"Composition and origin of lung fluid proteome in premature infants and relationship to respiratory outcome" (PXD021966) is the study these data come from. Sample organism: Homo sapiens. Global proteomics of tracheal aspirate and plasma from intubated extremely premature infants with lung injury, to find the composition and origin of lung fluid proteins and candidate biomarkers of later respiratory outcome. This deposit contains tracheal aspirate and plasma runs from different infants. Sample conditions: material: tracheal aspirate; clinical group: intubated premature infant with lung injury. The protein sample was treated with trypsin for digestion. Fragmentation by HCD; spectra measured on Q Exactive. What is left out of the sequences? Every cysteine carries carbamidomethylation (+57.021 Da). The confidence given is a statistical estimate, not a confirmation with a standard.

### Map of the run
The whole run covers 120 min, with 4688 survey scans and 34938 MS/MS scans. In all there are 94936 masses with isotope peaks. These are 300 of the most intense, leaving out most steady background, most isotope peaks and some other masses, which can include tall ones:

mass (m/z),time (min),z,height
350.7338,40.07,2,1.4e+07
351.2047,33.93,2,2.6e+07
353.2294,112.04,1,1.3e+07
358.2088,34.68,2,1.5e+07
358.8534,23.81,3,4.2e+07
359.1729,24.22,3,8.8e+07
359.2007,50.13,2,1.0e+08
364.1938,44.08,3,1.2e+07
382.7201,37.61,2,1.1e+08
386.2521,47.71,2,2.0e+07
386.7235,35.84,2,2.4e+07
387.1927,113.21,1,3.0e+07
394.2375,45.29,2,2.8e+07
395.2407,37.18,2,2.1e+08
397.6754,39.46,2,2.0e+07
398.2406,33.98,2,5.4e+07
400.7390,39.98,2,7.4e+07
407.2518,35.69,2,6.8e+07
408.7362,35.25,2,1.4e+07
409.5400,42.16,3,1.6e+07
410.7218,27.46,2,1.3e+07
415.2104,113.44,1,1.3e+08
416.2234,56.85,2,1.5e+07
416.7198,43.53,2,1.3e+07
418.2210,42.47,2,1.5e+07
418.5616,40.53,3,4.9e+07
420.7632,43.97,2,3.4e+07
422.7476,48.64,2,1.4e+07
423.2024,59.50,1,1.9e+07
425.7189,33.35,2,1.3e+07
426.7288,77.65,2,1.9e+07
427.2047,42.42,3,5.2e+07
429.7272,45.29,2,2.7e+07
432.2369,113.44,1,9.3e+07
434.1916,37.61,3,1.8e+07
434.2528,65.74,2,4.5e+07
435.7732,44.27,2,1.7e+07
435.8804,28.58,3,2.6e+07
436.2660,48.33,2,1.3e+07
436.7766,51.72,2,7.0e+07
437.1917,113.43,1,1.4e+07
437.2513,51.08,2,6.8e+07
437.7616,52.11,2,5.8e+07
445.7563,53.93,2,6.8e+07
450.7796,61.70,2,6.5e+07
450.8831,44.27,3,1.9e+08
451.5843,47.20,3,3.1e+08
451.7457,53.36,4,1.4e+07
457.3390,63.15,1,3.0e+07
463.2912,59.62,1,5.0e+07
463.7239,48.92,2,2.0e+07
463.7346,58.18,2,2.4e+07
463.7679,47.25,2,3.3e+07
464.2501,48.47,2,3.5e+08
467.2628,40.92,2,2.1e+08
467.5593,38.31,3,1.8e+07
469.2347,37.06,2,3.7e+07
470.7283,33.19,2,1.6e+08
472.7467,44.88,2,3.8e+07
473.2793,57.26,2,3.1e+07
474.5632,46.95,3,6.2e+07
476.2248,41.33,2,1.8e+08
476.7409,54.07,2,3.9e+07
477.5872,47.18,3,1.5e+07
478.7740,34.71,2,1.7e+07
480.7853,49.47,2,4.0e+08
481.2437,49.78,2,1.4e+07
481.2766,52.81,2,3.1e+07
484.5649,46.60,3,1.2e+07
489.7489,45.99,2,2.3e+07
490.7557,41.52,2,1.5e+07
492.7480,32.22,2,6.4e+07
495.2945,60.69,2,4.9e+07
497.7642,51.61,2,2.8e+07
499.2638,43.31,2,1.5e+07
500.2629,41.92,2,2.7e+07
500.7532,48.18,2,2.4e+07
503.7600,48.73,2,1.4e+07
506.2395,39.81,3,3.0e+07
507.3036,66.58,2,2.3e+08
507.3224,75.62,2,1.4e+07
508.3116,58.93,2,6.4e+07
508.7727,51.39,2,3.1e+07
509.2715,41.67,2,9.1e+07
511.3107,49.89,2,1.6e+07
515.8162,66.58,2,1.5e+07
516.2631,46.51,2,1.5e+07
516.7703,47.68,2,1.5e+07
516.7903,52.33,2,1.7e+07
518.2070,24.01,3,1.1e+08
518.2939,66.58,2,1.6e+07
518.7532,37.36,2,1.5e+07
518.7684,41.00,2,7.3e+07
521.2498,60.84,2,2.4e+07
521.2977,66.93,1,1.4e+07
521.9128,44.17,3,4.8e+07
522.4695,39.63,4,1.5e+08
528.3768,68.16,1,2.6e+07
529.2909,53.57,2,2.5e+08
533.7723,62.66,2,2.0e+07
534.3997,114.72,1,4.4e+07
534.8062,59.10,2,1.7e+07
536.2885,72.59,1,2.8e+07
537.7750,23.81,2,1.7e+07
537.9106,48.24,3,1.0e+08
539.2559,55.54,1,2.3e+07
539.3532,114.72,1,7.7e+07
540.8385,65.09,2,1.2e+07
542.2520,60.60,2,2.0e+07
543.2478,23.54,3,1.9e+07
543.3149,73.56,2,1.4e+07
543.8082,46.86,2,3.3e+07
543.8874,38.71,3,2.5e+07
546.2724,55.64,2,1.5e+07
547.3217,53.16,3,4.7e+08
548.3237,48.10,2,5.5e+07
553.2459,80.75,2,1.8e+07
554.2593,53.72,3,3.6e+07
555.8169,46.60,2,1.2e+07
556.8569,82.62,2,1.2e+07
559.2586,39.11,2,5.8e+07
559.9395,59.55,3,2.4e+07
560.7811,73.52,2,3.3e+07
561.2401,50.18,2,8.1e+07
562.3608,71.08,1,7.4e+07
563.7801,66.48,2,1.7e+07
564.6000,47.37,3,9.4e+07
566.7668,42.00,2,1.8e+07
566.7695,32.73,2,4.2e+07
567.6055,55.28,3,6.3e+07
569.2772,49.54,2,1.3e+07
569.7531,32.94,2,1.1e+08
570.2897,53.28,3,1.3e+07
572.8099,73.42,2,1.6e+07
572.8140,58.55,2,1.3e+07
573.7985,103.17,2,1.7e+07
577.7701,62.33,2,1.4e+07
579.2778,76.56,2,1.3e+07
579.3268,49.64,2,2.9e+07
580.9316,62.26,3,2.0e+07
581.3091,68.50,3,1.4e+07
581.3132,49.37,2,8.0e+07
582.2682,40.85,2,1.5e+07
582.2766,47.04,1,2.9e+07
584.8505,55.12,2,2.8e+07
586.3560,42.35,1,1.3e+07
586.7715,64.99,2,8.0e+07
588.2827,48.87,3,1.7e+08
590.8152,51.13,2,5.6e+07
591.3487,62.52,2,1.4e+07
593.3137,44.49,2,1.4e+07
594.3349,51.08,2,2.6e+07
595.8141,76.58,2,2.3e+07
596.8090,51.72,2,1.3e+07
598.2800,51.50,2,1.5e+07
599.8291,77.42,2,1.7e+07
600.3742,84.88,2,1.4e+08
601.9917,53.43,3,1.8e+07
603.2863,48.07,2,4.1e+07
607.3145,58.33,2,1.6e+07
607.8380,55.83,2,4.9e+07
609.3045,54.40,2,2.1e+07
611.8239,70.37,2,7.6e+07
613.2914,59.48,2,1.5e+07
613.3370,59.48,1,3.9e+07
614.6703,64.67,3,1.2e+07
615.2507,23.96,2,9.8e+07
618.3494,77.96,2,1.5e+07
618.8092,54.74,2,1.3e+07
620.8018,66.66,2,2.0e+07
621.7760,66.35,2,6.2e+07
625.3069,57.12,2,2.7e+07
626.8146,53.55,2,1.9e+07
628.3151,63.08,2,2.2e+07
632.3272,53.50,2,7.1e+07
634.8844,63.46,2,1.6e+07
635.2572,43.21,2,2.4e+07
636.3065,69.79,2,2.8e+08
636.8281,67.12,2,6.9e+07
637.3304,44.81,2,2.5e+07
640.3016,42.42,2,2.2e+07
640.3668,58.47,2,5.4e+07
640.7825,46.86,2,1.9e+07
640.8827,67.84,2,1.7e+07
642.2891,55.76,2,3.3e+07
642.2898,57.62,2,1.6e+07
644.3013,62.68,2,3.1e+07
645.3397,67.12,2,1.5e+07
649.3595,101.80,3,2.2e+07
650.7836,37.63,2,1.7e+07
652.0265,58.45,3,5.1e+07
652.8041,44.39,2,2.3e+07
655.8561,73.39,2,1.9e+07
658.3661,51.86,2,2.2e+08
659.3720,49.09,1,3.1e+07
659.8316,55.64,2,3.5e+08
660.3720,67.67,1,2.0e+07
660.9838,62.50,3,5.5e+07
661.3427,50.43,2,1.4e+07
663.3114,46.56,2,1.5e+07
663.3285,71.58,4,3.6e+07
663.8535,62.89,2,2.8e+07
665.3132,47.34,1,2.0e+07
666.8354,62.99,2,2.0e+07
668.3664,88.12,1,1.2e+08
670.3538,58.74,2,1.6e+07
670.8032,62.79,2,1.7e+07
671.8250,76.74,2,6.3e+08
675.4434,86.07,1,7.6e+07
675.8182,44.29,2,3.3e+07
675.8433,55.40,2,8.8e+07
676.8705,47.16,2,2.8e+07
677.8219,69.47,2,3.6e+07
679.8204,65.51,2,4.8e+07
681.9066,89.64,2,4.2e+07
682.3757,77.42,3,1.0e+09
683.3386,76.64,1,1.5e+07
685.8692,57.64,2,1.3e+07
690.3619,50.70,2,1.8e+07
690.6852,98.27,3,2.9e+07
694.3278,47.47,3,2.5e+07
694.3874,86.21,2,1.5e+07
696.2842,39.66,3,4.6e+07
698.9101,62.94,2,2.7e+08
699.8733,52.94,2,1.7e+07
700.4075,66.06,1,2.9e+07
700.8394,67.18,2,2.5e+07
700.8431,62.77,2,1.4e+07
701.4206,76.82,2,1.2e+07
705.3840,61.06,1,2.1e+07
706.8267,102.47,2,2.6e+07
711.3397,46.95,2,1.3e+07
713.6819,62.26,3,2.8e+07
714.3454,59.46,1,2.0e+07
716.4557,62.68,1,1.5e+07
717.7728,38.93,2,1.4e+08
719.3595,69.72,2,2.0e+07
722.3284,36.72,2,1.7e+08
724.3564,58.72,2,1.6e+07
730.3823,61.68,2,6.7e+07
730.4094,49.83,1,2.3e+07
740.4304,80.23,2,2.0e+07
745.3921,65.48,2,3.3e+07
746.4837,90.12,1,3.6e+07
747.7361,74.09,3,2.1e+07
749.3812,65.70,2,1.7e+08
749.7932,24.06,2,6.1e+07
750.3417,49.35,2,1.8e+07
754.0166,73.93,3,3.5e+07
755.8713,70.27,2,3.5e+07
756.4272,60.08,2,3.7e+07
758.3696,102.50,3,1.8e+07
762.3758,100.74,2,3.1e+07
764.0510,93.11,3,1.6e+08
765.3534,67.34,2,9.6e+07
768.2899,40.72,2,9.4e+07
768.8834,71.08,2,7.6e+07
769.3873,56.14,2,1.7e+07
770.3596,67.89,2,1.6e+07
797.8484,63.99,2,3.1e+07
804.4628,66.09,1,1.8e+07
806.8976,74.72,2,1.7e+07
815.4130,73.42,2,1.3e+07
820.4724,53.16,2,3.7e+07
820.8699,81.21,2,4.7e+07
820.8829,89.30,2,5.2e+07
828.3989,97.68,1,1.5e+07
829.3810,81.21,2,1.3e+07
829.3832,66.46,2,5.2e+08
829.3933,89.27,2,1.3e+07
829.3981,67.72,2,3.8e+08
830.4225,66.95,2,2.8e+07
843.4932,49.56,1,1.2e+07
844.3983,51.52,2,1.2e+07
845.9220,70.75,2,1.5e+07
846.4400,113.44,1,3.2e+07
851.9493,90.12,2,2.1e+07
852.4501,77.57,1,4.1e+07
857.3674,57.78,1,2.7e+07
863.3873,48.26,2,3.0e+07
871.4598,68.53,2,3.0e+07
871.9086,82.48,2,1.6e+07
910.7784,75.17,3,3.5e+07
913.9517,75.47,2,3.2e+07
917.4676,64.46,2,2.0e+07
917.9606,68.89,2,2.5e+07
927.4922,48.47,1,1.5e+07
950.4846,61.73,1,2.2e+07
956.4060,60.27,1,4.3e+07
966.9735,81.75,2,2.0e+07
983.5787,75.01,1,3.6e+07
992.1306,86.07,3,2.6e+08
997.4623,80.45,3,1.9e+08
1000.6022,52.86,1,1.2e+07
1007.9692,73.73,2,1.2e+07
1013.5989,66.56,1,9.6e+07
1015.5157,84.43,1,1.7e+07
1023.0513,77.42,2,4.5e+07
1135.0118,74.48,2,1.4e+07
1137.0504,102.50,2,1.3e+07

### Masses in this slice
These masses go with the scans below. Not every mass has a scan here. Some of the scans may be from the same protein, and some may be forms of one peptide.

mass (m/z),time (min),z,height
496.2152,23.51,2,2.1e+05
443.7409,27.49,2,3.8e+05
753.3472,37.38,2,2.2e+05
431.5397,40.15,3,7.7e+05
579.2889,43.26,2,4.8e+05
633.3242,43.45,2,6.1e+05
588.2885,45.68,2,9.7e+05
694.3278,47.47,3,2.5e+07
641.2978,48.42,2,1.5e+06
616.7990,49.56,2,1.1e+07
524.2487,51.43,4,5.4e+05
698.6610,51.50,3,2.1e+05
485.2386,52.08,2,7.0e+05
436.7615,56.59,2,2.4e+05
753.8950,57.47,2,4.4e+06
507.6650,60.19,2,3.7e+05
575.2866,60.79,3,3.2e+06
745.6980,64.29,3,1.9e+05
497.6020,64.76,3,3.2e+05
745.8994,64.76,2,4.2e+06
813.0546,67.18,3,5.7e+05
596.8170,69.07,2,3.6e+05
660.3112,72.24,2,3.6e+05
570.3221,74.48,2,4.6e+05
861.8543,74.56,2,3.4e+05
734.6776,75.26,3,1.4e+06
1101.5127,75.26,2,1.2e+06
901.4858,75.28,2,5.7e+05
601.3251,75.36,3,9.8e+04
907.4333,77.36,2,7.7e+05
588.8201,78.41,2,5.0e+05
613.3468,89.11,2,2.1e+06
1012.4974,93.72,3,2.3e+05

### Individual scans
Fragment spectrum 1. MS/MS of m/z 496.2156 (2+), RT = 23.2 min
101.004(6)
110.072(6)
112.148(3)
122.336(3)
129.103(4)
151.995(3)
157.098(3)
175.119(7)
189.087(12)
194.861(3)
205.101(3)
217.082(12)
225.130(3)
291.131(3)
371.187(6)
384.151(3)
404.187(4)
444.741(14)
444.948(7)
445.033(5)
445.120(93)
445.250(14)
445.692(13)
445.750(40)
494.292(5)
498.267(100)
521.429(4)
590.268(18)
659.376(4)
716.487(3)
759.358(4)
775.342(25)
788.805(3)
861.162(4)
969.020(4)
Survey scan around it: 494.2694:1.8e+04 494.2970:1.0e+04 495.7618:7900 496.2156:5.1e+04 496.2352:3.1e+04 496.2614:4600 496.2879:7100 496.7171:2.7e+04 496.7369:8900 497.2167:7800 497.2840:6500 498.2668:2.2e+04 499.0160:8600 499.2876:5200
Annotation: 175.12 -> y1, 189.09 -> a2, 217.08 -> b2, 384.15 -> b4-H2O, 404.19 -> y3, 445.69 -> y7²⁺, 590.27 -> y4, 775.34 -> y6
Proposed sequence: TDGQWNDR, probability 98%
From: Pulmonary surfactant-associated protein A1 (SFTPA1, Q8IWL2) (or a close relative)

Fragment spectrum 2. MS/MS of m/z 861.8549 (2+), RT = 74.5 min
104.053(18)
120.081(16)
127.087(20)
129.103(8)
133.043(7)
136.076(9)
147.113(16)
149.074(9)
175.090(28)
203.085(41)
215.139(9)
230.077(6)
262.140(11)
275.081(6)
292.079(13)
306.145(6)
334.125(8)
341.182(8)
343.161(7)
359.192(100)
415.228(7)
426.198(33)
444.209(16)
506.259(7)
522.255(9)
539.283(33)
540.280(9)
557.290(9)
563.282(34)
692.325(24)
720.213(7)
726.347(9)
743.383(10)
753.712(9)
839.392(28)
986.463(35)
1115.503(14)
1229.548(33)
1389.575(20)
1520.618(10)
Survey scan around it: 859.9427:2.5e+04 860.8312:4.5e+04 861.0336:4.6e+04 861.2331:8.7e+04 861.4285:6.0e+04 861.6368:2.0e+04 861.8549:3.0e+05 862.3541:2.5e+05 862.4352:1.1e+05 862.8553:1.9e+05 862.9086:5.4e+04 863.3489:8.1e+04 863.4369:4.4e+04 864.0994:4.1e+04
Annotation: 104.05 -> Imm-M, 120.08 -> Imm-F, 129.10 -> y1-H2O, 133.04 -> Imm-C(cam), 147.11 -> y1, 175.09 -> a2, 203.09 -> b2, 262.14 -> y2, 275.08 -> internal CN, 292.08 -> internal MC, 334.13 -> b3, 341.18 -> y3-H2O, 359.19 -> y3, 506.26 -> y4, 563.28 -> y5, 692.33 -> y6, 720.21 -> b6-NH3, 839.39 -> y7, 986.46 -> y8, 1115.50 -> y9, 1229.55 -> y10, 1389.58 -> y11, 1520.62 -> y12
Proposed sequence: AMMCNEFFEGFPDK, probability 99%
From: Protein S100-A4 (S100A4, P26447)

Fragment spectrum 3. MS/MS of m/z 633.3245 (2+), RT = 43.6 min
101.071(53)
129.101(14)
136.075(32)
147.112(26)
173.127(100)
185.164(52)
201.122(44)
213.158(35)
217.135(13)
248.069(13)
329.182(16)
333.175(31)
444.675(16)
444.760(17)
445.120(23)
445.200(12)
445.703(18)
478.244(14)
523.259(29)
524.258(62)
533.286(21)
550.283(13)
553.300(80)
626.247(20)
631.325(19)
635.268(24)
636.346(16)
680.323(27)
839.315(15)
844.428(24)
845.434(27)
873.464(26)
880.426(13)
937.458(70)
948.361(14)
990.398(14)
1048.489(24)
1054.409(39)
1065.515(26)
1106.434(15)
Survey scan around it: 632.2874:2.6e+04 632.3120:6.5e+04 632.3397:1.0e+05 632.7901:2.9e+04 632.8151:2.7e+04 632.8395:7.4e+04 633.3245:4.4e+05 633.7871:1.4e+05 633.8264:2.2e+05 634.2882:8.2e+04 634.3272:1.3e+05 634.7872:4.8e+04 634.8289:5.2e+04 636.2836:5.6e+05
Annotation: 101.07 -> Imm-Q, 129.10 -> y1-H2O, 147.11 -> y1, 173.13 -> a2, 201.12 -> b2, 329.18 -> b3, 333.18 -> y3, 524.26 -> y10-H2O²⁺, 533.29 -> y5, 680.32 -> y6, 873.46 -> y9-CH4SO, 937.46 -> y9, 1048.49 -> y10-NH3, 1065.52 -> y10
Proposed sequence: SLQGSIM(+15.99)TVGEK, probability 99%
From: Pulmonary surfactant-associated protein A1 (SFTPA1, Q8IWL2) (or a close relative)

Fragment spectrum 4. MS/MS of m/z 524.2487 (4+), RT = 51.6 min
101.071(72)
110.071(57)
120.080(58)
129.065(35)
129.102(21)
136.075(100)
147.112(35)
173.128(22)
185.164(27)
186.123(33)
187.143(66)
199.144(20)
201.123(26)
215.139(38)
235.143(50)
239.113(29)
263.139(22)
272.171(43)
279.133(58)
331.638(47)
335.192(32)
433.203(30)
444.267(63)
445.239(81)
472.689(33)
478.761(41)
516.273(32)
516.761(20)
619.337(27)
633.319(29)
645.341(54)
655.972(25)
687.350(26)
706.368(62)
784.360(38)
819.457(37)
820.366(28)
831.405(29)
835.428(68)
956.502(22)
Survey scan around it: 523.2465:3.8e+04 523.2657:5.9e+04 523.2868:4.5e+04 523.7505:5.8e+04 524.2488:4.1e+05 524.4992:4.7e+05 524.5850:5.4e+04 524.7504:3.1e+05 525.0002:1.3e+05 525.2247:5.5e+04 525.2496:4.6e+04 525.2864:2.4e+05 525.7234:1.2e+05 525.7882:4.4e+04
Annotation: 101.07 -> a2, 110.07 -> Imm-H, 129.07 -> b2, 129.10 -> y1-H2O, 136.08 -> Imm-Y, 147.11 -> y1, 335.19 -> y3, 478.76 -> y10²⁺, 619.34 -> y7, 645.34 -> y13²⁺, 655.97 -> y18³⁺, 706.37 -> y8, 819.46 -> y9, 956.50 -> y10
Proposed sequence: GATHCYDGYIHLSGGGLSTK, probability 90%
From: CD177 antigen (CD177, Q8N6Q3)

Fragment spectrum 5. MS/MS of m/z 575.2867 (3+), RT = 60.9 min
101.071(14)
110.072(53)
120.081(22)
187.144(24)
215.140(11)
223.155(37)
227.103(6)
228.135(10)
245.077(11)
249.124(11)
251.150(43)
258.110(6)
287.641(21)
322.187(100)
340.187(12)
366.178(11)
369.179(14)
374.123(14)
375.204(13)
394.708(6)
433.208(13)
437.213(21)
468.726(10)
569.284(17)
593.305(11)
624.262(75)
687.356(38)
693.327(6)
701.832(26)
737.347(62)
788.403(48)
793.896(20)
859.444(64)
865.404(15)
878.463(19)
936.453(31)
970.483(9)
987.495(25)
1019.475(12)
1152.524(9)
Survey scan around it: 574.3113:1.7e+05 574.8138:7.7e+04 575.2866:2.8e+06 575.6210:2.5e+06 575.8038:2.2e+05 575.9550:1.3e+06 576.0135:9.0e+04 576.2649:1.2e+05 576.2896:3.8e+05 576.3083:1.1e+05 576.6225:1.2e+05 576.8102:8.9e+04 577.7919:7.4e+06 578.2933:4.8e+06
Annotation: 101.07 -> Imm-Q, 110.07 -> Imm-H, 120.08 -> Imm-F, 187.14 -> internal TL-CO, 215.14 -> internal TL, 223.16 -> a2, 245.08 -> internal DE, 251.15 -> b2, 287.64 -> y4²⁺, 322.19 -> y2, 366.18 -> b3, 369.18 -> b6²⁺, 394.71 -> y6²⁺, 433.21 -> b7²⁺, 437.21 -> y3, 468.73 -> b8²⁺, 569.28 -> precursor-H2O³⁺, 624.26 -> b5, 687.36 -> y5, 693.33 -> b12-NH3²⁺, 701.83 -> b12²⁺, 737.35 -> b6, 788.40 -> y6, 793.90 -> y13²⁺, 859.44 -> y7, 865.40 -> b7, 936.45 -> b8, 970.48 -> y8-NH3, 987.50 -> y8, 1019.48 -> b9-H2O
Proposed sequence: HLDEELQATLHDFR, probability 99%
From: Pulmonary surfactant-associated protein A1 (SFTPA1, Q8IWL2) (or a close relative)

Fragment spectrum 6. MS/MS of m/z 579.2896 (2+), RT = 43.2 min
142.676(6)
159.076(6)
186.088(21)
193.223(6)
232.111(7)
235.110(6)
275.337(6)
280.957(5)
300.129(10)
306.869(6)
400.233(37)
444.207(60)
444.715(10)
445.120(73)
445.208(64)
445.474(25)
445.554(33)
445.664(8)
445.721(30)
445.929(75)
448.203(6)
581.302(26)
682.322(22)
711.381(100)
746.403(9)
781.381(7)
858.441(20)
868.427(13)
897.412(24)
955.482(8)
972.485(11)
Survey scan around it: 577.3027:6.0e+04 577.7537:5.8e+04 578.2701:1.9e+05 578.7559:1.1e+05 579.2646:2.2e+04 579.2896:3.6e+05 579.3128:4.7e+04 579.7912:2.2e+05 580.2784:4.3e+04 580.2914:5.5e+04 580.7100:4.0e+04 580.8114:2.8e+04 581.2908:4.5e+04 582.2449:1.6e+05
Annotation: 186.09 -> b2, 300.13 -> b3, 400.23 -> y3, 711.38 -> y6, 858.44 -> y7, 972.49 -> y8
Proposed sequence: NANFPVDPQR, probability 80%
From: S-formylglutathione hydrolase (ESD, P10768), if the peptide is right

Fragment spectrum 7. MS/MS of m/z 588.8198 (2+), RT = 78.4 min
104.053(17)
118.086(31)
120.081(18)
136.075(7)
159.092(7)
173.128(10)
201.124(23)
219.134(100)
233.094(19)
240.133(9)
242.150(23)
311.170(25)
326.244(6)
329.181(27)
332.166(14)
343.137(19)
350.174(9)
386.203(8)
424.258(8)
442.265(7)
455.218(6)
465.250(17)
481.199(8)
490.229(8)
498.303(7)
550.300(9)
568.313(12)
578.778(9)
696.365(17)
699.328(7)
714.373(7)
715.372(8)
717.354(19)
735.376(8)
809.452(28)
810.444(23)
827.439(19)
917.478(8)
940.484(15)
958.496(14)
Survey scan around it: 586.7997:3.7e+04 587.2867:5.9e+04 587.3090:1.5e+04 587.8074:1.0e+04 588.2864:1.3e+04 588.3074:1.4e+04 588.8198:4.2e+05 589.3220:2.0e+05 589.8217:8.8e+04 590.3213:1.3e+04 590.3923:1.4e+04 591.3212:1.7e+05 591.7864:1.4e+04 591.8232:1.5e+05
Annotation: 104.05 -> Imm-M, 118.09 -> y1, 201.12 -> y2-H2O, 219.13 -> y2, 233.09 -> internal MT, 242.15 -> b3, 311.17 -> b4-H2O, 329.18 -> b4, 332.17 -> y3-H2O, 350.17 -> y3, 386.20 -> internal SLQG, 424.26 -> b5-H2O, 442.27 -> b5, 696.37 -> b8-H2O, 714.37 -> b8, 717.35 -> y7-H2O, 735.38 -> y7, 809.45 -> b9-H2O, 917.48 -> y9-H2O, 940.48 -> b10-H2O, 958.50 -> b10
Proposed sequence: GALSLQGSIMTV, probability 99%
From: Pulmonary surfactant-associated protein A1 (SFTPA1, Q8IWL2) (or a close relative)

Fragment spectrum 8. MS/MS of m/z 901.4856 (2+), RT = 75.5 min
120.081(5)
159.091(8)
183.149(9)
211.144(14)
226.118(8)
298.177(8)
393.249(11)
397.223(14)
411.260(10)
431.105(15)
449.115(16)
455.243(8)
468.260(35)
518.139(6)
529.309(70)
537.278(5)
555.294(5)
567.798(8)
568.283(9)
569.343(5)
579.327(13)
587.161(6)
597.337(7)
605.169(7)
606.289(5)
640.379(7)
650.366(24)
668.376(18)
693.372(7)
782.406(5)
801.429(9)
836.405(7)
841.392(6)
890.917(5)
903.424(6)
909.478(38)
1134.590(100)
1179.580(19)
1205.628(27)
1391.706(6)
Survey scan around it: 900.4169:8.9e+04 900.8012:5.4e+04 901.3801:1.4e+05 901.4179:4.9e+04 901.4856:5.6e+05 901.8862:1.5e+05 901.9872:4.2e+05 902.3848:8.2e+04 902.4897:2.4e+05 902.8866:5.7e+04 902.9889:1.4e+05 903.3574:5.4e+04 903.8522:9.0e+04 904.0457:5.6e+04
Annotation: 159.09 -> Imm-W, 183.15 -> internal LP-CO, 211.14 -> internal LP, 226.12 -> internal PQ, 298.18 -> b3, 393.25 -> b4-H2O, 397.22 -> internal PLW, 411.26 -> b4, 455.24 -> y9²⁺, 468.26 -> internal PLWA, 529.31 -> y5, 567.80 -> y11²⁺, 569.34 -> a5, 579.33 -> b5-H2O, 597.34 -> b5, 606.29 -> internal PQPPAD, 640.38 -> a6, 650.37 -> b6-H2O, 668.38 -> b6, 693.37 -> internal PLWAPQ, 801.43 -> y15²⁺, 909.48 -> y9, 1134.59 -> y11, 1205.63 -> y12, 1391.71 -> y13
Proposed sequence: SLPLWAPQPPADPGSLR, probability 90%
From: CD177 antigen (CD177, Q8N6Q3)

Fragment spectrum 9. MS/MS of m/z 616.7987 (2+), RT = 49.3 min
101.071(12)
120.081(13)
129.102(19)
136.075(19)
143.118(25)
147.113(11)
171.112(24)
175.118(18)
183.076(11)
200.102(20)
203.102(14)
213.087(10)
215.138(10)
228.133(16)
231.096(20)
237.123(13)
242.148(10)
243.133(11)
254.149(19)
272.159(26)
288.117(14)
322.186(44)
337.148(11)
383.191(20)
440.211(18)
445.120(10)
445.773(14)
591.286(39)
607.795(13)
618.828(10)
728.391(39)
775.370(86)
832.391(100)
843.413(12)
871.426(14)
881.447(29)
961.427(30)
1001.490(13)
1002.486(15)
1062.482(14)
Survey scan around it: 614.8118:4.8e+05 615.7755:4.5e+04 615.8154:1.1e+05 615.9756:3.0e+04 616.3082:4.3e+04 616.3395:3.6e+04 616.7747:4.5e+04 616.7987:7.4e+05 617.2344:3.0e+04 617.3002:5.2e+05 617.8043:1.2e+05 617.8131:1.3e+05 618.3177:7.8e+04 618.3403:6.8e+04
Annotation: 120.08 -> Imm-F, 143.12 -> a2, 171.11 -> b2, 175.12 -> y1, 203.10 -> internal TE-CO, 213.09 -> internal TE-H2O, 215.14 -> internal LT, 231.10 -> internal TE, 254.15 -> b3-H2O, 272.16 -> b3, 288.12 -> internal TEG, 322.19 -> y2, 383.19 -> b4-H2O, 440.21 -> b5-H2O, 591.29 -> y5, 607.80 -> precursor-H2O²⁺, 775.37 -> y7, 832.39 -> y8, 961.43 -> y9, 1062.48 -> y10
Proposed sequence: GLTEGPSPGDFR, probability 99%
From: Pulmonary surfactant-associated protein A1 (SFTPA1, Q8IWL2) (or a close relative)

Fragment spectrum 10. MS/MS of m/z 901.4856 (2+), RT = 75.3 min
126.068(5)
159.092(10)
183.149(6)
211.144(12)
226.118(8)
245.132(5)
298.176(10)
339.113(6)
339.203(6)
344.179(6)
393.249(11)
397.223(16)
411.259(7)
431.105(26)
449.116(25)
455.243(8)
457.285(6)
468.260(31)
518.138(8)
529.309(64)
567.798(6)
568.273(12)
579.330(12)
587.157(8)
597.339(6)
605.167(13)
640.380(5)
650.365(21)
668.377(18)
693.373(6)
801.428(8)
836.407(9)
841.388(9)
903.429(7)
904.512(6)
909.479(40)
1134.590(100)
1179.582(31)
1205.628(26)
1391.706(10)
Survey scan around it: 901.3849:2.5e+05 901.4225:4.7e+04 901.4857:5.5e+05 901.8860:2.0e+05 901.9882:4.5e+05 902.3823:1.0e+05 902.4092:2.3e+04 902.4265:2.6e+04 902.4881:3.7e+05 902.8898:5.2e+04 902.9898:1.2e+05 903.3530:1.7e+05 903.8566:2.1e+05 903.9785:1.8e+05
Same precursor as scan 8 and at about the same time. Recurring here: scan 8's y5, y9, y9²⁺, y11, y11²⁺, y12, y13 and y15²⁺.
Annotation: 159.09 -> Imm-W, 183.15 -> internal LP-CO, 211.14 -> internal LP, 226.12 -> internal PQ, 298.18 -> b3, 393.25 -> b4-H2O, 397.22 -> internal PLW, 411.26 -> b4, 455.24 -> y9²⁺, 468.26 -> internal PLWA, 529.31 -> y5, 567.80 -> y11²⁺, 579.33 -> b5-H2O, 597.34 -> b5, 640.38 -> a6, 650.37 -> b6-H2O, 668.38 -> b6, 693.37 -> internal PLWAPQ, 801.43 -> y15²⁺, 909.48 -> y9, 1134.59 -> y11, 1205.63 -> y12, 1391.71 -> y13
Proposed sequence: SLPLWAPQPPADPGSLR, probability 90%
From: CD177 antigen (CD177, Q8N6Q3)

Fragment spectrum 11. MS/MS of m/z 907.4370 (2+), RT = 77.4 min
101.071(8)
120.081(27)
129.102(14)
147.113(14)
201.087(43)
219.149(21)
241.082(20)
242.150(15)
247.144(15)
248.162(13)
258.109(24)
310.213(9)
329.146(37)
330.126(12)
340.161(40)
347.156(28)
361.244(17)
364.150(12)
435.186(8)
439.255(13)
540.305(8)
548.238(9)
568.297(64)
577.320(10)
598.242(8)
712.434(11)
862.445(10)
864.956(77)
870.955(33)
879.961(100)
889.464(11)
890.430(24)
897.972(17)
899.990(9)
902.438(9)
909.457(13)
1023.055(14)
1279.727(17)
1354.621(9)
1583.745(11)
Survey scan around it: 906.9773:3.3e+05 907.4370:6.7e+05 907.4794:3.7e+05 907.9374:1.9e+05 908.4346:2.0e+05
Annotation: 101.07 -> Imm-Q, 120.08 -> Imm-F, 201.09 -> y2-H2O, 219.15 -> a2, 247.14 -> b2, 329.15 -> y3-H2O, 330.13 -> y3-NH3, 347.16 -> y3, 364.15 -> internal TFD, 435.19 -> internal TFDA, 902.44 -> b9-H2O, 1354.62 -> b13
Proposed sequence: VFSSNGQSITFDAIQEA, probability 60%
From: Pulmonary surfactant-associated protein A1 (SFTPA1, Q8IWL2) (or a close relative), if the peptide is right

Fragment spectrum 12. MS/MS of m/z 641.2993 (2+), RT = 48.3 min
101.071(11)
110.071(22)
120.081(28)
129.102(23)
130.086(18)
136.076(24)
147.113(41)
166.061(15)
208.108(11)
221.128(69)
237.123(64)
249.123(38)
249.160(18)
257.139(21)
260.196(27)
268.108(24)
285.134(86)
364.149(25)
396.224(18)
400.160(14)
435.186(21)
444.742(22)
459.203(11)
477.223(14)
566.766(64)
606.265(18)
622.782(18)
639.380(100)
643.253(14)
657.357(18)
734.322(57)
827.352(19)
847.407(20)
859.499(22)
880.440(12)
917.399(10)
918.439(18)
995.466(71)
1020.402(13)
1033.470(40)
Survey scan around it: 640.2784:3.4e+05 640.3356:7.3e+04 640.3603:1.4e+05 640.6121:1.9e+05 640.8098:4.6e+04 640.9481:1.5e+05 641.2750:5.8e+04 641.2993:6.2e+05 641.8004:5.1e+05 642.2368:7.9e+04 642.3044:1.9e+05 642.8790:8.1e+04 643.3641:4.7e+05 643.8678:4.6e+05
Annotation: 101.07 -> Imm-Q, 120.08 -> Imm-F, 221.13 -> a2, 249.12 -> b2, 364.15 -> b3, 435.19 -> b4, 477.22 -> y4, 606.27 -> y5, 734.32 -> y6, 847.41 -> y7, 918.44 -> y8, 1033.47 -> y9
Proposed sequence: TFDAIQEACAR, probability 99%
From: Pulmonary surfactant-associated protein A1 (SFTPA1, Q8IWL2) (or a close relative)

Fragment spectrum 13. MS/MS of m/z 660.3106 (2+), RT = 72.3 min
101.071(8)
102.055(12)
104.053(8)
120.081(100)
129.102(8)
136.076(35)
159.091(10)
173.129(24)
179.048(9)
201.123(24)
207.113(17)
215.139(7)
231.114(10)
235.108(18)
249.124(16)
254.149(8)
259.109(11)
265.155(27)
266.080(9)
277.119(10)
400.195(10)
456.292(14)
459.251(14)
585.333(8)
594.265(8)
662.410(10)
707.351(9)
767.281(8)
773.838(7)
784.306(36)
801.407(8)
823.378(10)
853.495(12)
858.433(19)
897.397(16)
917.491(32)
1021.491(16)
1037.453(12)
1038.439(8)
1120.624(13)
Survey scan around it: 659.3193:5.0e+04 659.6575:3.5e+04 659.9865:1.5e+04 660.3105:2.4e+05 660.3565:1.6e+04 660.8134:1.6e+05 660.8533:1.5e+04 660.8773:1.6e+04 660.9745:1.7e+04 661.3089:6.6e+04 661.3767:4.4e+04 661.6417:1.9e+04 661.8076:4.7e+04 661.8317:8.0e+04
Annotation: 102.06 -> Imm-E, 120.08 -> Imm-F, 265.16 -> y2, 767.28 -> b7-NH3, 784.31 -> b7, 897.40 -> b8, 1037.45 -> b10-H2O, 1038.44 -> b10-NH3
Proposed sequence: NPEENEAIASFV, probability 80%
From: Pulmonary surfactant-associated protein A1 (SFTPA1, Q8IWL2) (or a close relative), if the peptide is right

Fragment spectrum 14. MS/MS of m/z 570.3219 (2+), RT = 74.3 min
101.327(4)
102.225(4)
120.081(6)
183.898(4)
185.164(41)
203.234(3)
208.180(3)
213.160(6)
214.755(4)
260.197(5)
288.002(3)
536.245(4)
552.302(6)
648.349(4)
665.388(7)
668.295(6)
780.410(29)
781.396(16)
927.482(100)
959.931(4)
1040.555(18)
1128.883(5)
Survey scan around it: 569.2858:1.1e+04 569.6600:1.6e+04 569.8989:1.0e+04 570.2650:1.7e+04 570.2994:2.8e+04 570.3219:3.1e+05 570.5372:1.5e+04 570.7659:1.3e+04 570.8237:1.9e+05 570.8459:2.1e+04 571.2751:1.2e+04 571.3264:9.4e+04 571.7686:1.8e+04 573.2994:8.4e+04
Annotation: 120.08 -> Imm-F, 185.16 -> a2, 213.16 -> b2, 260.20 -> y2, 552.30 -> y4, 648.35 -> y5-NH3, 665.39 -> y5, 780.41 -> y6, 927.48 -> y7, 1040.56 -> y8
Proposed sequence: VLFDIYEIK, probability 99%
From: Annexin A11 (ANXA11, P50995)

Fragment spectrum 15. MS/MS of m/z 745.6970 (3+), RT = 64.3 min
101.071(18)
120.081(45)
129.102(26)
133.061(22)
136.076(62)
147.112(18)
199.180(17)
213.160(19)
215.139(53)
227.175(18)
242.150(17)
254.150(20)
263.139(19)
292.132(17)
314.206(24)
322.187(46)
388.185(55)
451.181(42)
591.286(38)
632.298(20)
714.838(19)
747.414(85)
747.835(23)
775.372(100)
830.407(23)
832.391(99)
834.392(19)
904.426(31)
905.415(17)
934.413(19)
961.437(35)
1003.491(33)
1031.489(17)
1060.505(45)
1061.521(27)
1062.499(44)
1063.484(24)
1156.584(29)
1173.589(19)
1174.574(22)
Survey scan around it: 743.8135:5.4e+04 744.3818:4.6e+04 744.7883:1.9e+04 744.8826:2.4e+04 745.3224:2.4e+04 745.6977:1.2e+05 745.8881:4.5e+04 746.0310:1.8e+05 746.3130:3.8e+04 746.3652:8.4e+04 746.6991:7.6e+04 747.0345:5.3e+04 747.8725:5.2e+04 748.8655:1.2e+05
Against scan 9, the neutral mass is about 1002.49 Da heavier. Recurring here: that scan's y2, y5, y7, y8 and y9. Shifted by that mass: scan 9's b2 to 1173.59 (b10 here).
Annotation: 120.08 -> Imm-F, 136.08 -> Imm-Y, 215.14 -> internal LT, 263.14 -> internal YV, 322.19 -> y2, 388.19 -> y7²⁺, 591.29 -> y5, 775.37 -> y7, 832.39 -> y8, 904.43 -> b7, 961.44 -> y9, 1003.49 -> b8, 1060.51 -> b9, 1173.59 -> b10
Proposed sequence: KYNTYAYVGLTEGPSPGDFR, probability 90%
From: Pulmonary surfactant-associated protein A1 (SFTPA1, Q8IWL2) (or a close relative)

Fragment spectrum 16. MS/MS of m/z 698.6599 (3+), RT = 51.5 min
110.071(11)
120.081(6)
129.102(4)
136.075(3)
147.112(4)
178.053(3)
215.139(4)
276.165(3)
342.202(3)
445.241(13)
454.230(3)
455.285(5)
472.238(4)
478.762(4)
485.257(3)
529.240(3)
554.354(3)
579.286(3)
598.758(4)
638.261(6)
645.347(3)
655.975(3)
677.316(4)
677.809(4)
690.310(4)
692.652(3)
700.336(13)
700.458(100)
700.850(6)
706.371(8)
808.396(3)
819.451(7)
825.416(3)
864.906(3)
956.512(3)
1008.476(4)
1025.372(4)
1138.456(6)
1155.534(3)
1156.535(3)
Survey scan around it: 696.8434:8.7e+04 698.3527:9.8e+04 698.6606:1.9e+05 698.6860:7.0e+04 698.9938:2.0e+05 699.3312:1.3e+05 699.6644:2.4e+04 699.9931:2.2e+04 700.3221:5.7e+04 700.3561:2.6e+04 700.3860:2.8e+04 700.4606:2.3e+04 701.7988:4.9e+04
The same neutral mass as scan 4, in a different charge state and at about the same time. The peaks in common include scan 4's y1, y8, y9, y10, y10²⁺, y13²⁺ and y18³⁺.
Annotation: 110.07 -> Imm-H, 129.10 -> y1-H2O, 136.08 -> Imm-Y, 147.11 -> y1, 478.76 -> y10²⁺, 638.26 -> b11²⁺, 645.35 -> y13²⁺, 655.98 -> y18³⁺, 692.65 -> precursor-H2O³⁺, 706.37 -> y8, 819.45 -> y9, 956.51 -> y10, 1025.37 -> b9, 1138.46 -> b10
Proposed sequence: GATHCYDGYIHLSGGGLSTK, probability 90%
From: CD177 antigen (CD177, Q8N6Q3)

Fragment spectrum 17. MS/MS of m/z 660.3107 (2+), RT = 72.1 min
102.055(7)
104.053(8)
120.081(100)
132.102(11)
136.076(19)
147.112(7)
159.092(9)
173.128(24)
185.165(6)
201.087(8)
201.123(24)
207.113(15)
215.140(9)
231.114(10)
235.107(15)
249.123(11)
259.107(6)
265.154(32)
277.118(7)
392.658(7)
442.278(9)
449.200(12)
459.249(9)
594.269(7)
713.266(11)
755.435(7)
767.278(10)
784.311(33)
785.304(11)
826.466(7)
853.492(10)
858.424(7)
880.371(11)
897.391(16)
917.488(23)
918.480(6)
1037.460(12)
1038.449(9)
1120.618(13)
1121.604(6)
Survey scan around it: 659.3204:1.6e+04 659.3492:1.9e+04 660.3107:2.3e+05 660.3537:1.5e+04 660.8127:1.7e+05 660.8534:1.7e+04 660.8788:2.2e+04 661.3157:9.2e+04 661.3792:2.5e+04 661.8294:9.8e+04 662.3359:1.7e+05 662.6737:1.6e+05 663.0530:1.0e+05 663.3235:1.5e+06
Annotation: 102.06 -> Imm-E, 120.08 -> Imm-F, 201.09 -> internal EA, 207.11 -> internal SF-CO, 235.11 -> internal SF, 265.15 -> y2, 713.27 -> b6, 767.28 -> b7-NH3, 784.31 -> b7, 880.37 -> b8-NH3, 897.39 -> b8, 1037.46 -> b10-H2O, 1038.45 -> b10-NH3
Proposed sequence: NPEENEAIASFV, probability 90%
From: Pulmonary surfactant-associated protein A1 (SFTPA1, Q8IWL2) (or a close relative)

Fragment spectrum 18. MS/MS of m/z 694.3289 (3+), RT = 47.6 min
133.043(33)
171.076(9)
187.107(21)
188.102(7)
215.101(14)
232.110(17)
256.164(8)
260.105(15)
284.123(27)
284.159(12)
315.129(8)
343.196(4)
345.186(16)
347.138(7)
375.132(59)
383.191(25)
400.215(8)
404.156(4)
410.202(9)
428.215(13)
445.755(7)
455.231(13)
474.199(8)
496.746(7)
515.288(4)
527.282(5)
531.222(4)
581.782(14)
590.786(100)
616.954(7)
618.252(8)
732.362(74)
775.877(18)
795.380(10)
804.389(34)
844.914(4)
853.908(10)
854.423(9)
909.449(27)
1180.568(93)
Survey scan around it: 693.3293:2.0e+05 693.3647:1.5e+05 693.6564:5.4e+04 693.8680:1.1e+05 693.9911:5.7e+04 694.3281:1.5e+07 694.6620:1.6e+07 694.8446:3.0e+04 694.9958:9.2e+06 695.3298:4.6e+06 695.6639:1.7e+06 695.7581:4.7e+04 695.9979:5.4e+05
Annotation: 133.04 -> Imm-C(cam), 171.08 -> internal P(+15.99)G, 187.11 -> a2, 215.10 -> b2, 232.11 -> internal VC-CO, 260.11 -> internal VC, 284.16 -> internal P(+15.99)GI, 315.13 -> internal GSP(+15.99)G, 345.19 -> y3, 347.14 -> a3, 375.13 -> b3, 404.16 -> internal CVGS, 455.23 -> y9²⁺, 474.20 -> b4, 496.75 -> y10-H2O²⁺, 515.29 -> y5, 531.22 -> b5, 581.78 -> y12-H2O²⁺, 590.79 -> y12²⁺, 618.25 -> b6, 732.36 -> y15²⁺, 775.88 -> y16²⁺, 795.38 -> y17-H2O²⁺, 804.39 -> y17²⁺, 844.91 -> y18-H2O²⁺, 909.45 -> y9, 1180.57 -> y12
Proposed sequence: DVCVGSP(+15.99)GIP(+15.99)GTP(+15.99)GSHGLP(+15.99)GR, probability 35%
From: Pulmonary surfactant-associated protein A1 (SFTPA1, Q8IWL2) (or a close relative), if the peptide is right

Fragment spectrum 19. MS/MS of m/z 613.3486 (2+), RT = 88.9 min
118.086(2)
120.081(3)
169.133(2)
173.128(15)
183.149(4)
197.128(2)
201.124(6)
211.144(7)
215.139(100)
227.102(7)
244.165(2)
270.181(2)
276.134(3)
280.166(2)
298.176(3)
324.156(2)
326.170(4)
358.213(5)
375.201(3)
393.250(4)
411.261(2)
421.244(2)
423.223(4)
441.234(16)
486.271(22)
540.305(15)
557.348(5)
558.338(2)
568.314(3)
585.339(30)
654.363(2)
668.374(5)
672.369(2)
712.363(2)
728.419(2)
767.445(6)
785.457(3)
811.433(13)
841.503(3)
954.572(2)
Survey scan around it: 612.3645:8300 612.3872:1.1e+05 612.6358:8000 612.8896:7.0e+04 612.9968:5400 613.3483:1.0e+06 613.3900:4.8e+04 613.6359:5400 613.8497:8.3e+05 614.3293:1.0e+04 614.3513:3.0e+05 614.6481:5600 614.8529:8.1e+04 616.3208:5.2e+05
Annotation: 120.08 -> Imm-F, 244.17 -> y2, 326.17 -> b5-NH3²⁺, 358.21 -> y3, 423.22 -> b3-H2O, 441.23 -> b3, 540.31 -> b4, 668.37 -> b5, 767.45 -> y7-H2O, 785.46 -> y7
Proposed sequence: RFHVQLSNPK, probability 98%
From: Integrin beta-4 (ITGB4, P16144)

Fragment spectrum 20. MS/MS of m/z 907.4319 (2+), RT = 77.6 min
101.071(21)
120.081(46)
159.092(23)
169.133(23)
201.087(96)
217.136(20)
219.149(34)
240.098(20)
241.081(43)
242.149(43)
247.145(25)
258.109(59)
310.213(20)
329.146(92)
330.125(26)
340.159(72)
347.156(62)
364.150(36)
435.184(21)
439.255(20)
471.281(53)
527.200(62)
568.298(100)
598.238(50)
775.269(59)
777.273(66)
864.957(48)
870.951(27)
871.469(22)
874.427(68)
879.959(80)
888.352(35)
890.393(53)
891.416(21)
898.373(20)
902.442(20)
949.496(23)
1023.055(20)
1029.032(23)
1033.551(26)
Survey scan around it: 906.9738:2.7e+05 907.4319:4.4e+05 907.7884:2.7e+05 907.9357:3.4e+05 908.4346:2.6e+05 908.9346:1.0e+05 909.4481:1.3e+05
Annotation: 101.07 -> Imm-Q, 120.08 -> Imm-F, 201.09 -> y2-H2O, 219.15 -> a2, 247.15 -> b2, 329.15 -> y3-H2O, 330.13 -> y3-NH3, 347.16 -> y3, 364.15 -> internal TFD, 435.18 -> internal TFDA, 902.44 -> b9-H2O
Proposed sequence: VFSSNGQSITFDAIQEA, probability 60%
From: Pulmonary surfactant-associated protein A1 (SFTPA1, Q8IWL2) (or a close relative), if the peptide is right

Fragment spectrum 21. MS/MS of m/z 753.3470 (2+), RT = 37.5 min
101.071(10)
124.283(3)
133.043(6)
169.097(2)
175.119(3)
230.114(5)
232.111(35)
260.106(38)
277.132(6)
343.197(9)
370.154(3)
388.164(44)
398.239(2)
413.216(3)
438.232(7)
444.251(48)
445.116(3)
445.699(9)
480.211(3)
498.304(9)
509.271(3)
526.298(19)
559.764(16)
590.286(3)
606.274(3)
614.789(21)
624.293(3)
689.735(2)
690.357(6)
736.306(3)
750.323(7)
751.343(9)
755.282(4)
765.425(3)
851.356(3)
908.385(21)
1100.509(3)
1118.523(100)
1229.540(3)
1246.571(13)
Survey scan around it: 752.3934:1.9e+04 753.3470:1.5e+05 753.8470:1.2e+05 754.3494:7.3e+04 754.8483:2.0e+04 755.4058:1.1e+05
Annotation: 101.07 -> Imm-Q, 133.04 -> a1, 175.12 -> y1, 232.11 -> a2, 260.11 -> b2, 370.15 -> b3-H2O, 388.16 -> b3, 559.76 -> y11²⁺, 590.29 -> y6, 614.79 -> y12-H2O²⁺, 750.32 -> y7, 851.36 -> y8, 908.39 -> y9, 1100.51 -> y11-H2O, 1118.52 -> y11, 1246.57 -> y12
Proposed sequence: CVQPLGTCSSGSPR, probability 99%
From: CD177 antigen (CD177, Q8N6Q3)

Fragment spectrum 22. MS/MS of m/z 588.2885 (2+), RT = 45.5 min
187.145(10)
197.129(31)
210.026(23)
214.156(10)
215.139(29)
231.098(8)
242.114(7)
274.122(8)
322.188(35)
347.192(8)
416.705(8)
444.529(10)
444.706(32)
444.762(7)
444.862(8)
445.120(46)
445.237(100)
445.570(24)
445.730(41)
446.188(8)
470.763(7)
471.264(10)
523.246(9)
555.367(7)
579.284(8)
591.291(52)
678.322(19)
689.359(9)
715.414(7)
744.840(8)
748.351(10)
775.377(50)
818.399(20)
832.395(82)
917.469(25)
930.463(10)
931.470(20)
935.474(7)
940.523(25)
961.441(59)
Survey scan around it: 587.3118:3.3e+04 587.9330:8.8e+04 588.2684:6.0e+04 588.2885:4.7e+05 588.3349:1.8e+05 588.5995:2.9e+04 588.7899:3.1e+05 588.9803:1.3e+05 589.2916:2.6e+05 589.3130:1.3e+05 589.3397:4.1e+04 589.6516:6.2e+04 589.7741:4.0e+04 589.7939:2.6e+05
Relative to scan 9, this peptide measures about 57.02 Da lighter. Recurring here: scan 9's y2, y5, y7, y8 and y9. Shifted by that mass: that scan's b3 to 215.14 (b2 here).
Annotation: 187.15 -> a2, 197.13 -> b2-H2O, 215.14 -> b2, 231.10 -> internal TE, 242.11 -> internal GPS, 322.19 -> y2, 416.71 -> y8²⁺, 579.28 -> precursor-H2O²⁺, 591.29 -> y5, 678.32 -> y6, 775.38 -> y7, 832.40 -> y8, 961.44 -> y9
Proposed sequence: LTEGPSPGDFR, probability 99%
From: Pulmonary surfactant-associated protein A1 (SFTPA1, Q8IWL2) (or a close relative)

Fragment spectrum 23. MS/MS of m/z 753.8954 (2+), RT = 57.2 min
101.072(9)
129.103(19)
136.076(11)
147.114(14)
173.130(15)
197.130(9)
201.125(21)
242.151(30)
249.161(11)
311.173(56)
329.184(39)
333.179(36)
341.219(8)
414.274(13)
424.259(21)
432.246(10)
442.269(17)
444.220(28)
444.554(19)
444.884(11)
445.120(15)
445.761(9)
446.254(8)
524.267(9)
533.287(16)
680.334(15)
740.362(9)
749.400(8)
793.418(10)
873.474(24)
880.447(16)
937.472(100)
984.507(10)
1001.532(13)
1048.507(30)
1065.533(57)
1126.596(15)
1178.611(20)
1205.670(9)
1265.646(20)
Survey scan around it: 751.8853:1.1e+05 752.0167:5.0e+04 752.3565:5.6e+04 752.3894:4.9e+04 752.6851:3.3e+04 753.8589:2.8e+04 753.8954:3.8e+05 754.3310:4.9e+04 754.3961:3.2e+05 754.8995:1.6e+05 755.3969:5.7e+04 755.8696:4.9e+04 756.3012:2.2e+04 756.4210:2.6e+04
Relative to scan 3, this peptide measures about 241.14 Da heavier. Shared peaks include scan 3's y1, y3, y6, y9 and y10. Moved by the same mass: that scan's b2 to 442.27 (b5 here).
Annotation: 101.07 -> a2, 129.10 -> y1-H2O, 147.11 -> y1, 173.13 -> internal LS-CO, 201.13 -> internal LS, 242.15 -> b3, 311.17 -> b4-H2O, 329.18 -> b4, 333.18 -> y3, 414.27 -> a5, 424.26 -> b5-H2O, 432.25 -> y4, 442.27 -> b5, 524.27 -> y10-H2O²⁺, 680.33 -> y6, 793.42 -> y7, 873.47 -> y9-CH4SO, 880.45 -> y8, 937.47 -> y9, 1001.53 -> y10-CH4SO, 1048.51 -> y10-NH3, 1065.53 -> y10, 1178.61 -> y11, 1265.65 -> y12
Proposed sequence: GALSLQGSIM(+15.99)TVGEK, probability 99%
From: Pulmonary surfactant-associated protein A1 (SFTPA1, Q8IWL2) (or a close relative)

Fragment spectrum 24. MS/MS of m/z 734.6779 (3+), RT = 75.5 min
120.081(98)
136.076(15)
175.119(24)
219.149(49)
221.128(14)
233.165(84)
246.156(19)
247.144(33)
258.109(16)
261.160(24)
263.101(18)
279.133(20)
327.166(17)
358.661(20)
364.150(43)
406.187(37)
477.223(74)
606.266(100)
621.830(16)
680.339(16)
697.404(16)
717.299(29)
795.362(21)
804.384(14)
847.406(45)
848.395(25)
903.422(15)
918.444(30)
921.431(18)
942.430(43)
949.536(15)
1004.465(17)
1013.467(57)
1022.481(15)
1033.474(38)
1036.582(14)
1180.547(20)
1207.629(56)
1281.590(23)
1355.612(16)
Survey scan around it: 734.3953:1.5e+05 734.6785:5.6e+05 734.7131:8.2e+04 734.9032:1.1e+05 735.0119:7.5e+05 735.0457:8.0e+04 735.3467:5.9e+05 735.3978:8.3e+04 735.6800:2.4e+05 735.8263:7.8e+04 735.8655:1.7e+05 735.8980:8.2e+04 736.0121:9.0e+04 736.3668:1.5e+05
Against scan 12, the neutral mass is about 920.43 Da heavier. Shared peaks include scan 12's y4, y5, y7, y8 and y9. Shifted by that mass: scan 12's b4 to 1355.61 (b13 here).
Annotation: 120.08 -> Imm-F, 175.12 -> y1, 219.15 -> a2, 246.16 -> y2, 247.14 -> b2, 258.11 -> internal QE, 263.10 -> internal FD, 358.66 -> y6-H2O²⁺, 364.15 -> internal TFD, 406.19 -> y3, 477.22 -> y4, 606.27 -> y5, 717.30 -> y6-NH3, 847.41 -> y7, 903.42 -> b9-H2O, 918.44 -> y8, 921.43 -> b9, 1004.47 -> b10-H2O, 1022.48 -> b10, 1033.47 -> y9, 1180.55 -> y10, 1281.59 -> y11, 1355.61 -> b13
Proposed sequence: VFSSN(+0.98)GQSITFDAIQEACAR, probability 85%
From: Pulmonary surfactant-associated protein A1 (SFTPA1, Q8IWL2) (or a close relative)

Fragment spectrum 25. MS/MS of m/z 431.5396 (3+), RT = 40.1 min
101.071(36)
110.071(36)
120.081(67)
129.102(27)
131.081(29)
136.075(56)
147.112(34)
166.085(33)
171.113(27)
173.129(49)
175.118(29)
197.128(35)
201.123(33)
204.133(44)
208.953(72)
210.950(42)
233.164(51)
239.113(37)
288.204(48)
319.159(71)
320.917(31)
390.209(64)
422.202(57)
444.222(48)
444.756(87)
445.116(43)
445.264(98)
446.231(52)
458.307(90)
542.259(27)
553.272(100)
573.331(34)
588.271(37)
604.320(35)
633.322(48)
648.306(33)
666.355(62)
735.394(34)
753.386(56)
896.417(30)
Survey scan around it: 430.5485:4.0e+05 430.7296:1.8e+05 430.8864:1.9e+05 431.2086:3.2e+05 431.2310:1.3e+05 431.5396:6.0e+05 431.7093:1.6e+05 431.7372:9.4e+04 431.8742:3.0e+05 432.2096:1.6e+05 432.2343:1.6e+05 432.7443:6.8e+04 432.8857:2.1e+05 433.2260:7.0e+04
Annotation: 110.07 -> Imm-H, 131.08 -> a2, 136.08 -> Imm-Y, 175.12 -> y1, 288.20 -> y2, 458.31 -> y4, 573.33 -> y5, 896.42 -> y7
Proposed sequence: GTTHCYDGLLR, probability 99%
From: CD177 antigen (CD177, Q8N6Q3)

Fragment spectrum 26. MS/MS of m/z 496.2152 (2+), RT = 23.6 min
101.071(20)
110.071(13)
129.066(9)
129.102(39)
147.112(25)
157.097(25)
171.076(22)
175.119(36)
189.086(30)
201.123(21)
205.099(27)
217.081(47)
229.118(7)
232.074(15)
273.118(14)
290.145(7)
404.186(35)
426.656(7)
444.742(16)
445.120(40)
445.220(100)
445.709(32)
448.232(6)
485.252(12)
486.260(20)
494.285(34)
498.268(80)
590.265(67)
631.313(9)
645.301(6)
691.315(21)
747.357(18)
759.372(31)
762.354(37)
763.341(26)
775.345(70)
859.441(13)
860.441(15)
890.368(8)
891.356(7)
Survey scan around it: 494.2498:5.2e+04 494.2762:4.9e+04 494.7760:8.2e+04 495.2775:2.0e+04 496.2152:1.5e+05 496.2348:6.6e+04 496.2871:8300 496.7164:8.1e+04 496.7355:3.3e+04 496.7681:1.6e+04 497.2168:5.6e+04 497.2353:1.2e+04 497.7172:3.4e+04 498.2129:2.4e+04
The same precursor as scan 1 and at about the same time. Recurring here: scan 1's b2, y1, y3, y4 and y6.
Annotation: 101.07 -> Imm-Q, 175.12 -> y1, 189.09 -> a2, 217.08 -> b2, 273.12 -> y2-NH3, 290.15 -> y2, 404.19 -> y3, 590.27 -> y4, 775.35 -> y6, 890.37 -> y7
Proposed sequence: TDGQWNDR, probability 99%
From: Pulmonary surfactant-associated protein A1 (SFTPA1, Q8IWL2) (or a close relative)

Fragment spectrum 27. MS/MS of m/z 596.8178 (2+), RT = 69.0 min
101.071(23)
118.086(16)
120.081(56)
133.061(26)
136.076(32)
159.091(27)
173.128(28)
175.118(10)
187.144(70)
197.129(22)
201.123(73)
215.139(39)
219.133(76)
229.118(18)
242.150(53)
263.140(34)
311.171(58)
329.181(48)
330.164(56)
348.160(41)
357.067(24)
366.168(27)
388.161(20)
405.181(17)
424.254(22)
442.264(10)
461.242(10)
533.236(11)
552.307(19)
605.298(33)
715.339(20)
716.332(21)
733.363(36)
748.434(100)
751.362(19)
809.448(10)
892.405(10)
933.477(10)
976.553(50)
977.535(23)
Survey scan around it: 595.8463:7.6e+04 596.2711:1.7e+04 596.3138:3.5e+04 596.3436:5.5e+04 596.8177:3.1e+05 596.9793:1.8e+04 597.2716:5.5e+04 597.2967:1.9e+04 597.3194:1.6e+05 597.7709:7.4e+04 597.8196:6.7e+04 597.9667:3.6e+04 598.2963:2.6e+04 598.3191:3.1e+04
Relative to scan 7, the neutral mass is about 16.00 Da heavier. Shared peaks include that scan's b3, b4, b5, y1 and y2. Moved by the same mass: that scan's y3 to 366.17, y7 to 751.36.
Annotation: 101.07 -> a2, 118.09 -> y1, 201.12 -> y2-H2O, 219.13 -> y2, 242.15 -> b3, 311.17 -> b4-H2O, 329.18 -> b4, 348.16 -> y3-H2O, 366.17 -> y3, 405.18 -> internal GSIM(+15.99), 424.25 -> b5-H2O, 442.26 -> b5, 461.24 -> y4-H2O, 552.31 -> b6-H2O, 605.30 -> y6-H2O, 751.36 -> y7, 809.45 -> b9-H2O
Proposed sequence: GALSLQGSIM(+15.99)TV, probability 99%
From: Pulmonary surfactant-associated protein A1 (SFTPA1, Q8IWL2) (or a close relative)

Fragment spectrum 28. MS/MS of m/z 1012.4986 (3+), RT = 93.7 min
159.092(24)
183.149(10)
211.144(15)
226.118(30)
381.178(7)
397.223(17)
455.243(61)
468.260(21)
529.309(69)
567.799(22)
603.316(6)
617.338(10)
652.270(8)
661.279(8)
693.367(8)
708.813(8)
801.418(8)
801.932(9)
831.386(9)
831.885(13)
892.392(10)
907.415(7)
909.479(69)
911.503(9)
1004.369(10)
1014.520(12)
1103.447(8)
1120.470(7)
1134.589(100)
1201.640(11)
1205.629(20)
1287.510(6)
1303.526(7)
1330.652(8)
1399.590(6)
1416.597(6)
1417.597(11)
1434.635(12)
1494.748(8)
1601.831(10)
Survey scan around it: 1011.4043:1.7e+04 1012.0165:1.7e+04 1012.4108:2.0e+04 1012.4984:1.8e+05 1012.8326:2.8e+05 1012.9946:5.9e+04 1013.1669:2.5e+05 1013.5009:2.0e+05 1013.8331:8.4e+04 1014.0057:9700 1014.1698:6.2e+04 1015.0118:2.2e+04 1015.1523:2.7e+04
Compared with scan 8, the neutral mass is about 1233.52 Da heavier. The peaks in common include that scan's y5, y9, y9²⁺, y11, y11²⁺, y12 and y15²⁺.
Annotation: 159.09 -> Imm-W, 183.15 -> internal LP-CO, 211.14 -> internal LP, 226.12 -> internal PQ, 381.18 -> internal PPAD, 397.22 -> internal PLW, 455.24 -> y9²⁺, 468.26 -> internal PLWA, 529.31 -> y5, 567.80 -> y11²⁺, 603.32 -> y12²⁺, 693.37 -> internal PLWAPQ, 801.42 -> y15²⁺, 909.48 -> y9, 1004.37 -> b8-NH3, 1103.45 -> b9-NH3, 1120.47 -> b9, 1134.59 -> y11, 1205.63 -> y12, 1303.53 -> b11-H2O, 1417.60 -> b12-NH3, 1434.64 -> b12, 1601.83 -> y15
Proposed sequence: QEDFCNNLVNSLPLWAPQPPADPGSLR, probability 60%
From: CD177 antigen (CD177, Q8N6Q3), if the peptide is right

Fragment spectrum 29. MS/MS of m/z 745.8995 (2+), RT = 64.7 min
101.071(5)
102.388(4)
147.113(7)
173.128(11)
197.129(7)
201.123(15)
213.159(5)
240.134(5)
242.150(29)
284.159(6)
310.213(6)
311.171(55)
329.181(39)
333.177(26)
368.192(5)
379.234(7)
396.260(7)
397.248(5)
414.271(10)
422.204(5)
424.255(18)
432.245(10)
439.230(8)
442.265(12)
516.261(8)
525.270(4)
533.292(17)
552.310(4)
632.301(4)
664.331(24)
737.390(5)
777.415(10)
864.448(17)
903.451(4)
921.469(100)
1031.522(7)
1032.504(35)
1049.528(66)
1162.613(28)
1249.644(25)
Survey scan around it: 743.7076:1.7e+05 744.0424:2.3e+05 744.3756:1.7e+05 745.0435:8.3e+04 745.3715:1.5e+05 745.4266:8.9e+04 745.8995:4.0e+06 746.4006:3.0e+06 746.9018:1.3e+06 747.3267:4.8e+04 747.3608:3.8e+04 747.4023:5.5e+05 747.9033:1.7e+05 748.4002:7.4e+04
Compared with scan 23, the neutral mass is about 15.99 Da lighter. The peaks in common include scan 23's b3, b4, b5, y1, y3 and y4. Moved by the same mass: that scan's y6 to 664.33, y7 to 777.42, y8 to 864.45, y9 to 921.47, y10 to 1049.53.
Annotation: 101.07 -> a2, 147.11 -> y1, 173.13 -> internal LS-CO, 201.12 -> internal LS, 242.15 -> b3, 311.17 -> b4-H2O, 329.18 -> b4, 333.18 -> y3, 414.27 -> a5, 424.26 -> b5-H2O, 432.25 -> y4, 442.27 -> b5, 516.26 -> y5-NH3, 525.27 -> y10²⁺, 533.29 -> y5, 552.31 -> b6-H2O, 664.33 -> y6, 737.39 -> precursor-NH3²⁺, 777.42 -> y7, 864.45 -> y8, 903.45 -> y9-H2O, 921.47 -> y9, 1031.52 -> y10-H2O, 1032.50 -> y10-NH3, 1049.53 -> y10, 1162.61 -> y11, 1249.64 -> y12
Proposed sequence: GALSLQGSIMTVGEK, probability 99%
From: Pulmonary surfactant-associated protein A1 (SFTPA1, Q8IWL2) (or a close relative)

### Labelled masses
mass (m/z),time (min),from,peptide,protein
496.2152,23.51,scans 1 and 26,TDGQWNDR,SFTPA1 (or a close relative)
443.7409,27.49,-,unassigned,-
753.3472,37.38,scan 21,CVQPLGTCSSGSPR,CD177
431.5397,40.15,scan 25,GTTHCYDGLLR,CD177
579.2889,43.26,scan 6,NANFPVDPQR (uncertain),"ESD, if the peptide is right"
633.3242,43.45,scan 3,SLQGSIM(+15.99)TVGEK,SFTPA1 (or a close relative)
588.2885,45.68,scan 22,LTEGPSPGDFR,SFTPA1 (or a close relative)
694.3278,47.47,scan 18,DVCVGSP(+15.99)GIP(+15.99)GTP(+15.99)GSHGLP(+15.99)GR (only a guess),"SFTPA1 (or a close relative), if the peptide is right"
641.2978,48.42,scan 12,TFDAIQEACAR,SFTPA1 (or a close relative)
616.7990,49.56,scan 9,GLTEGPSPGDFR,SFTPA1 (or a close relative)
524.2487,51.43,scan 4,GATHCYDGYIHLSGGGLSTK,CD177
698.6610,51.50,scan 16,GATHCYDGYIHLSGGGLSTK,CD177
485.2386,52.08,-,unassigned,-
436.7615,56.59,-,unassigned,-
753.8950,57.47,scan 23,GALSLQGSIM(+15.99)TVGEK,SFTPA1 (or a close relative)
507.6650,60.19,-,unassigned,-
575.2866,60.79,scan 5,HLDEELQATLHDFR,SFTPA1 (or a close relative)
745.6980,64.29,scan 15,KYNTYAYVGLTEGPSPGDFR,SFTPA1 (or a close relative)
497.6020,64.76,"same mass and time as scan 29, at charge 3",GALSLQGSIMTVGEK,SFTPA1 (or a close relative)
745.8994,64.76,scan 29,GALSLQGSIMTVGEK,SFTPA1 (or a close relative)
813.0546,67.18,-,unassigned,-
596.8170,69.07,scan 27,GALSLQGSIM(+15.99)TV,SFTPA1 (or a close relative)
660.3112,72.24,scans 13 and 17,NPEENEAIASFV,SFTPA1 (or a close relative)
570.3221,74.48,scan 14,VLFDIYEIK,ANXA11
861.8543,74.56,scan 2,AMMCNEFFEGFPDK,S100A4
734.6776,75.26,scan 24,VFSSN(+0.98)GQSITFDAIQEACAR,SFTPA1 (or a close relative)
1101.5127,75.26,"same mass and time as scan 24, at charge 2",VFSSN(+0.98)GQSITFDAIQEACAR,SFTPA1 (or a close relative)
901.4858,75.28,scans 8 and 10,SLPLWAPQPPADPGSLR,CD177
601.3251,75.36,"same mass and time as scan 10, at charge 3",SLPLWAPQPPADPGSLR,CD177
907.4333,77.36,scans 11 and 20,VFSSNGQSITFDAIQEA (uncertain),"SFTPA1 (or a close relative), if the peptide is right"
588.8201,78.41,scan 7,GALSLQGSIMTV,SFTPA1 (or a close relative)
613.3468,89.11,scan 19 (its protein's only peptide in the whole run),RFHVQLSNPK,ITGB4 (rests on one peptide)
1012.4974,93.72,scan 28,QEDFCNNLVNSLPLWAPQPPADPGSLR (uncertain),"CD177, if the peptide is right"

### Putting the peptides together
- Scans 1, 3, 5, 7, 9, 12, 15, 17, 22, 23, 24, 26, 27 and 29: 11 peptides of Pulmonary surfactant-associated protein A1 (SFTPA1, Q8IWL2). These scans cover residues 102-115, 123-157, 167-178, 180-199 and 229-236 of its 248 residues. Each could also come from a close relative. Scans 11, 13, 18 and 20 may belong here too.
- Scans 4, 8, 10, 16, 21 and 25: 4 peptides of CD177 antigen (CD177, Q8N6Q3). These scans cover residues 116-132, 154-164, 328-341 and 347-366 of its 437 residues. Scan 28 may belong here too.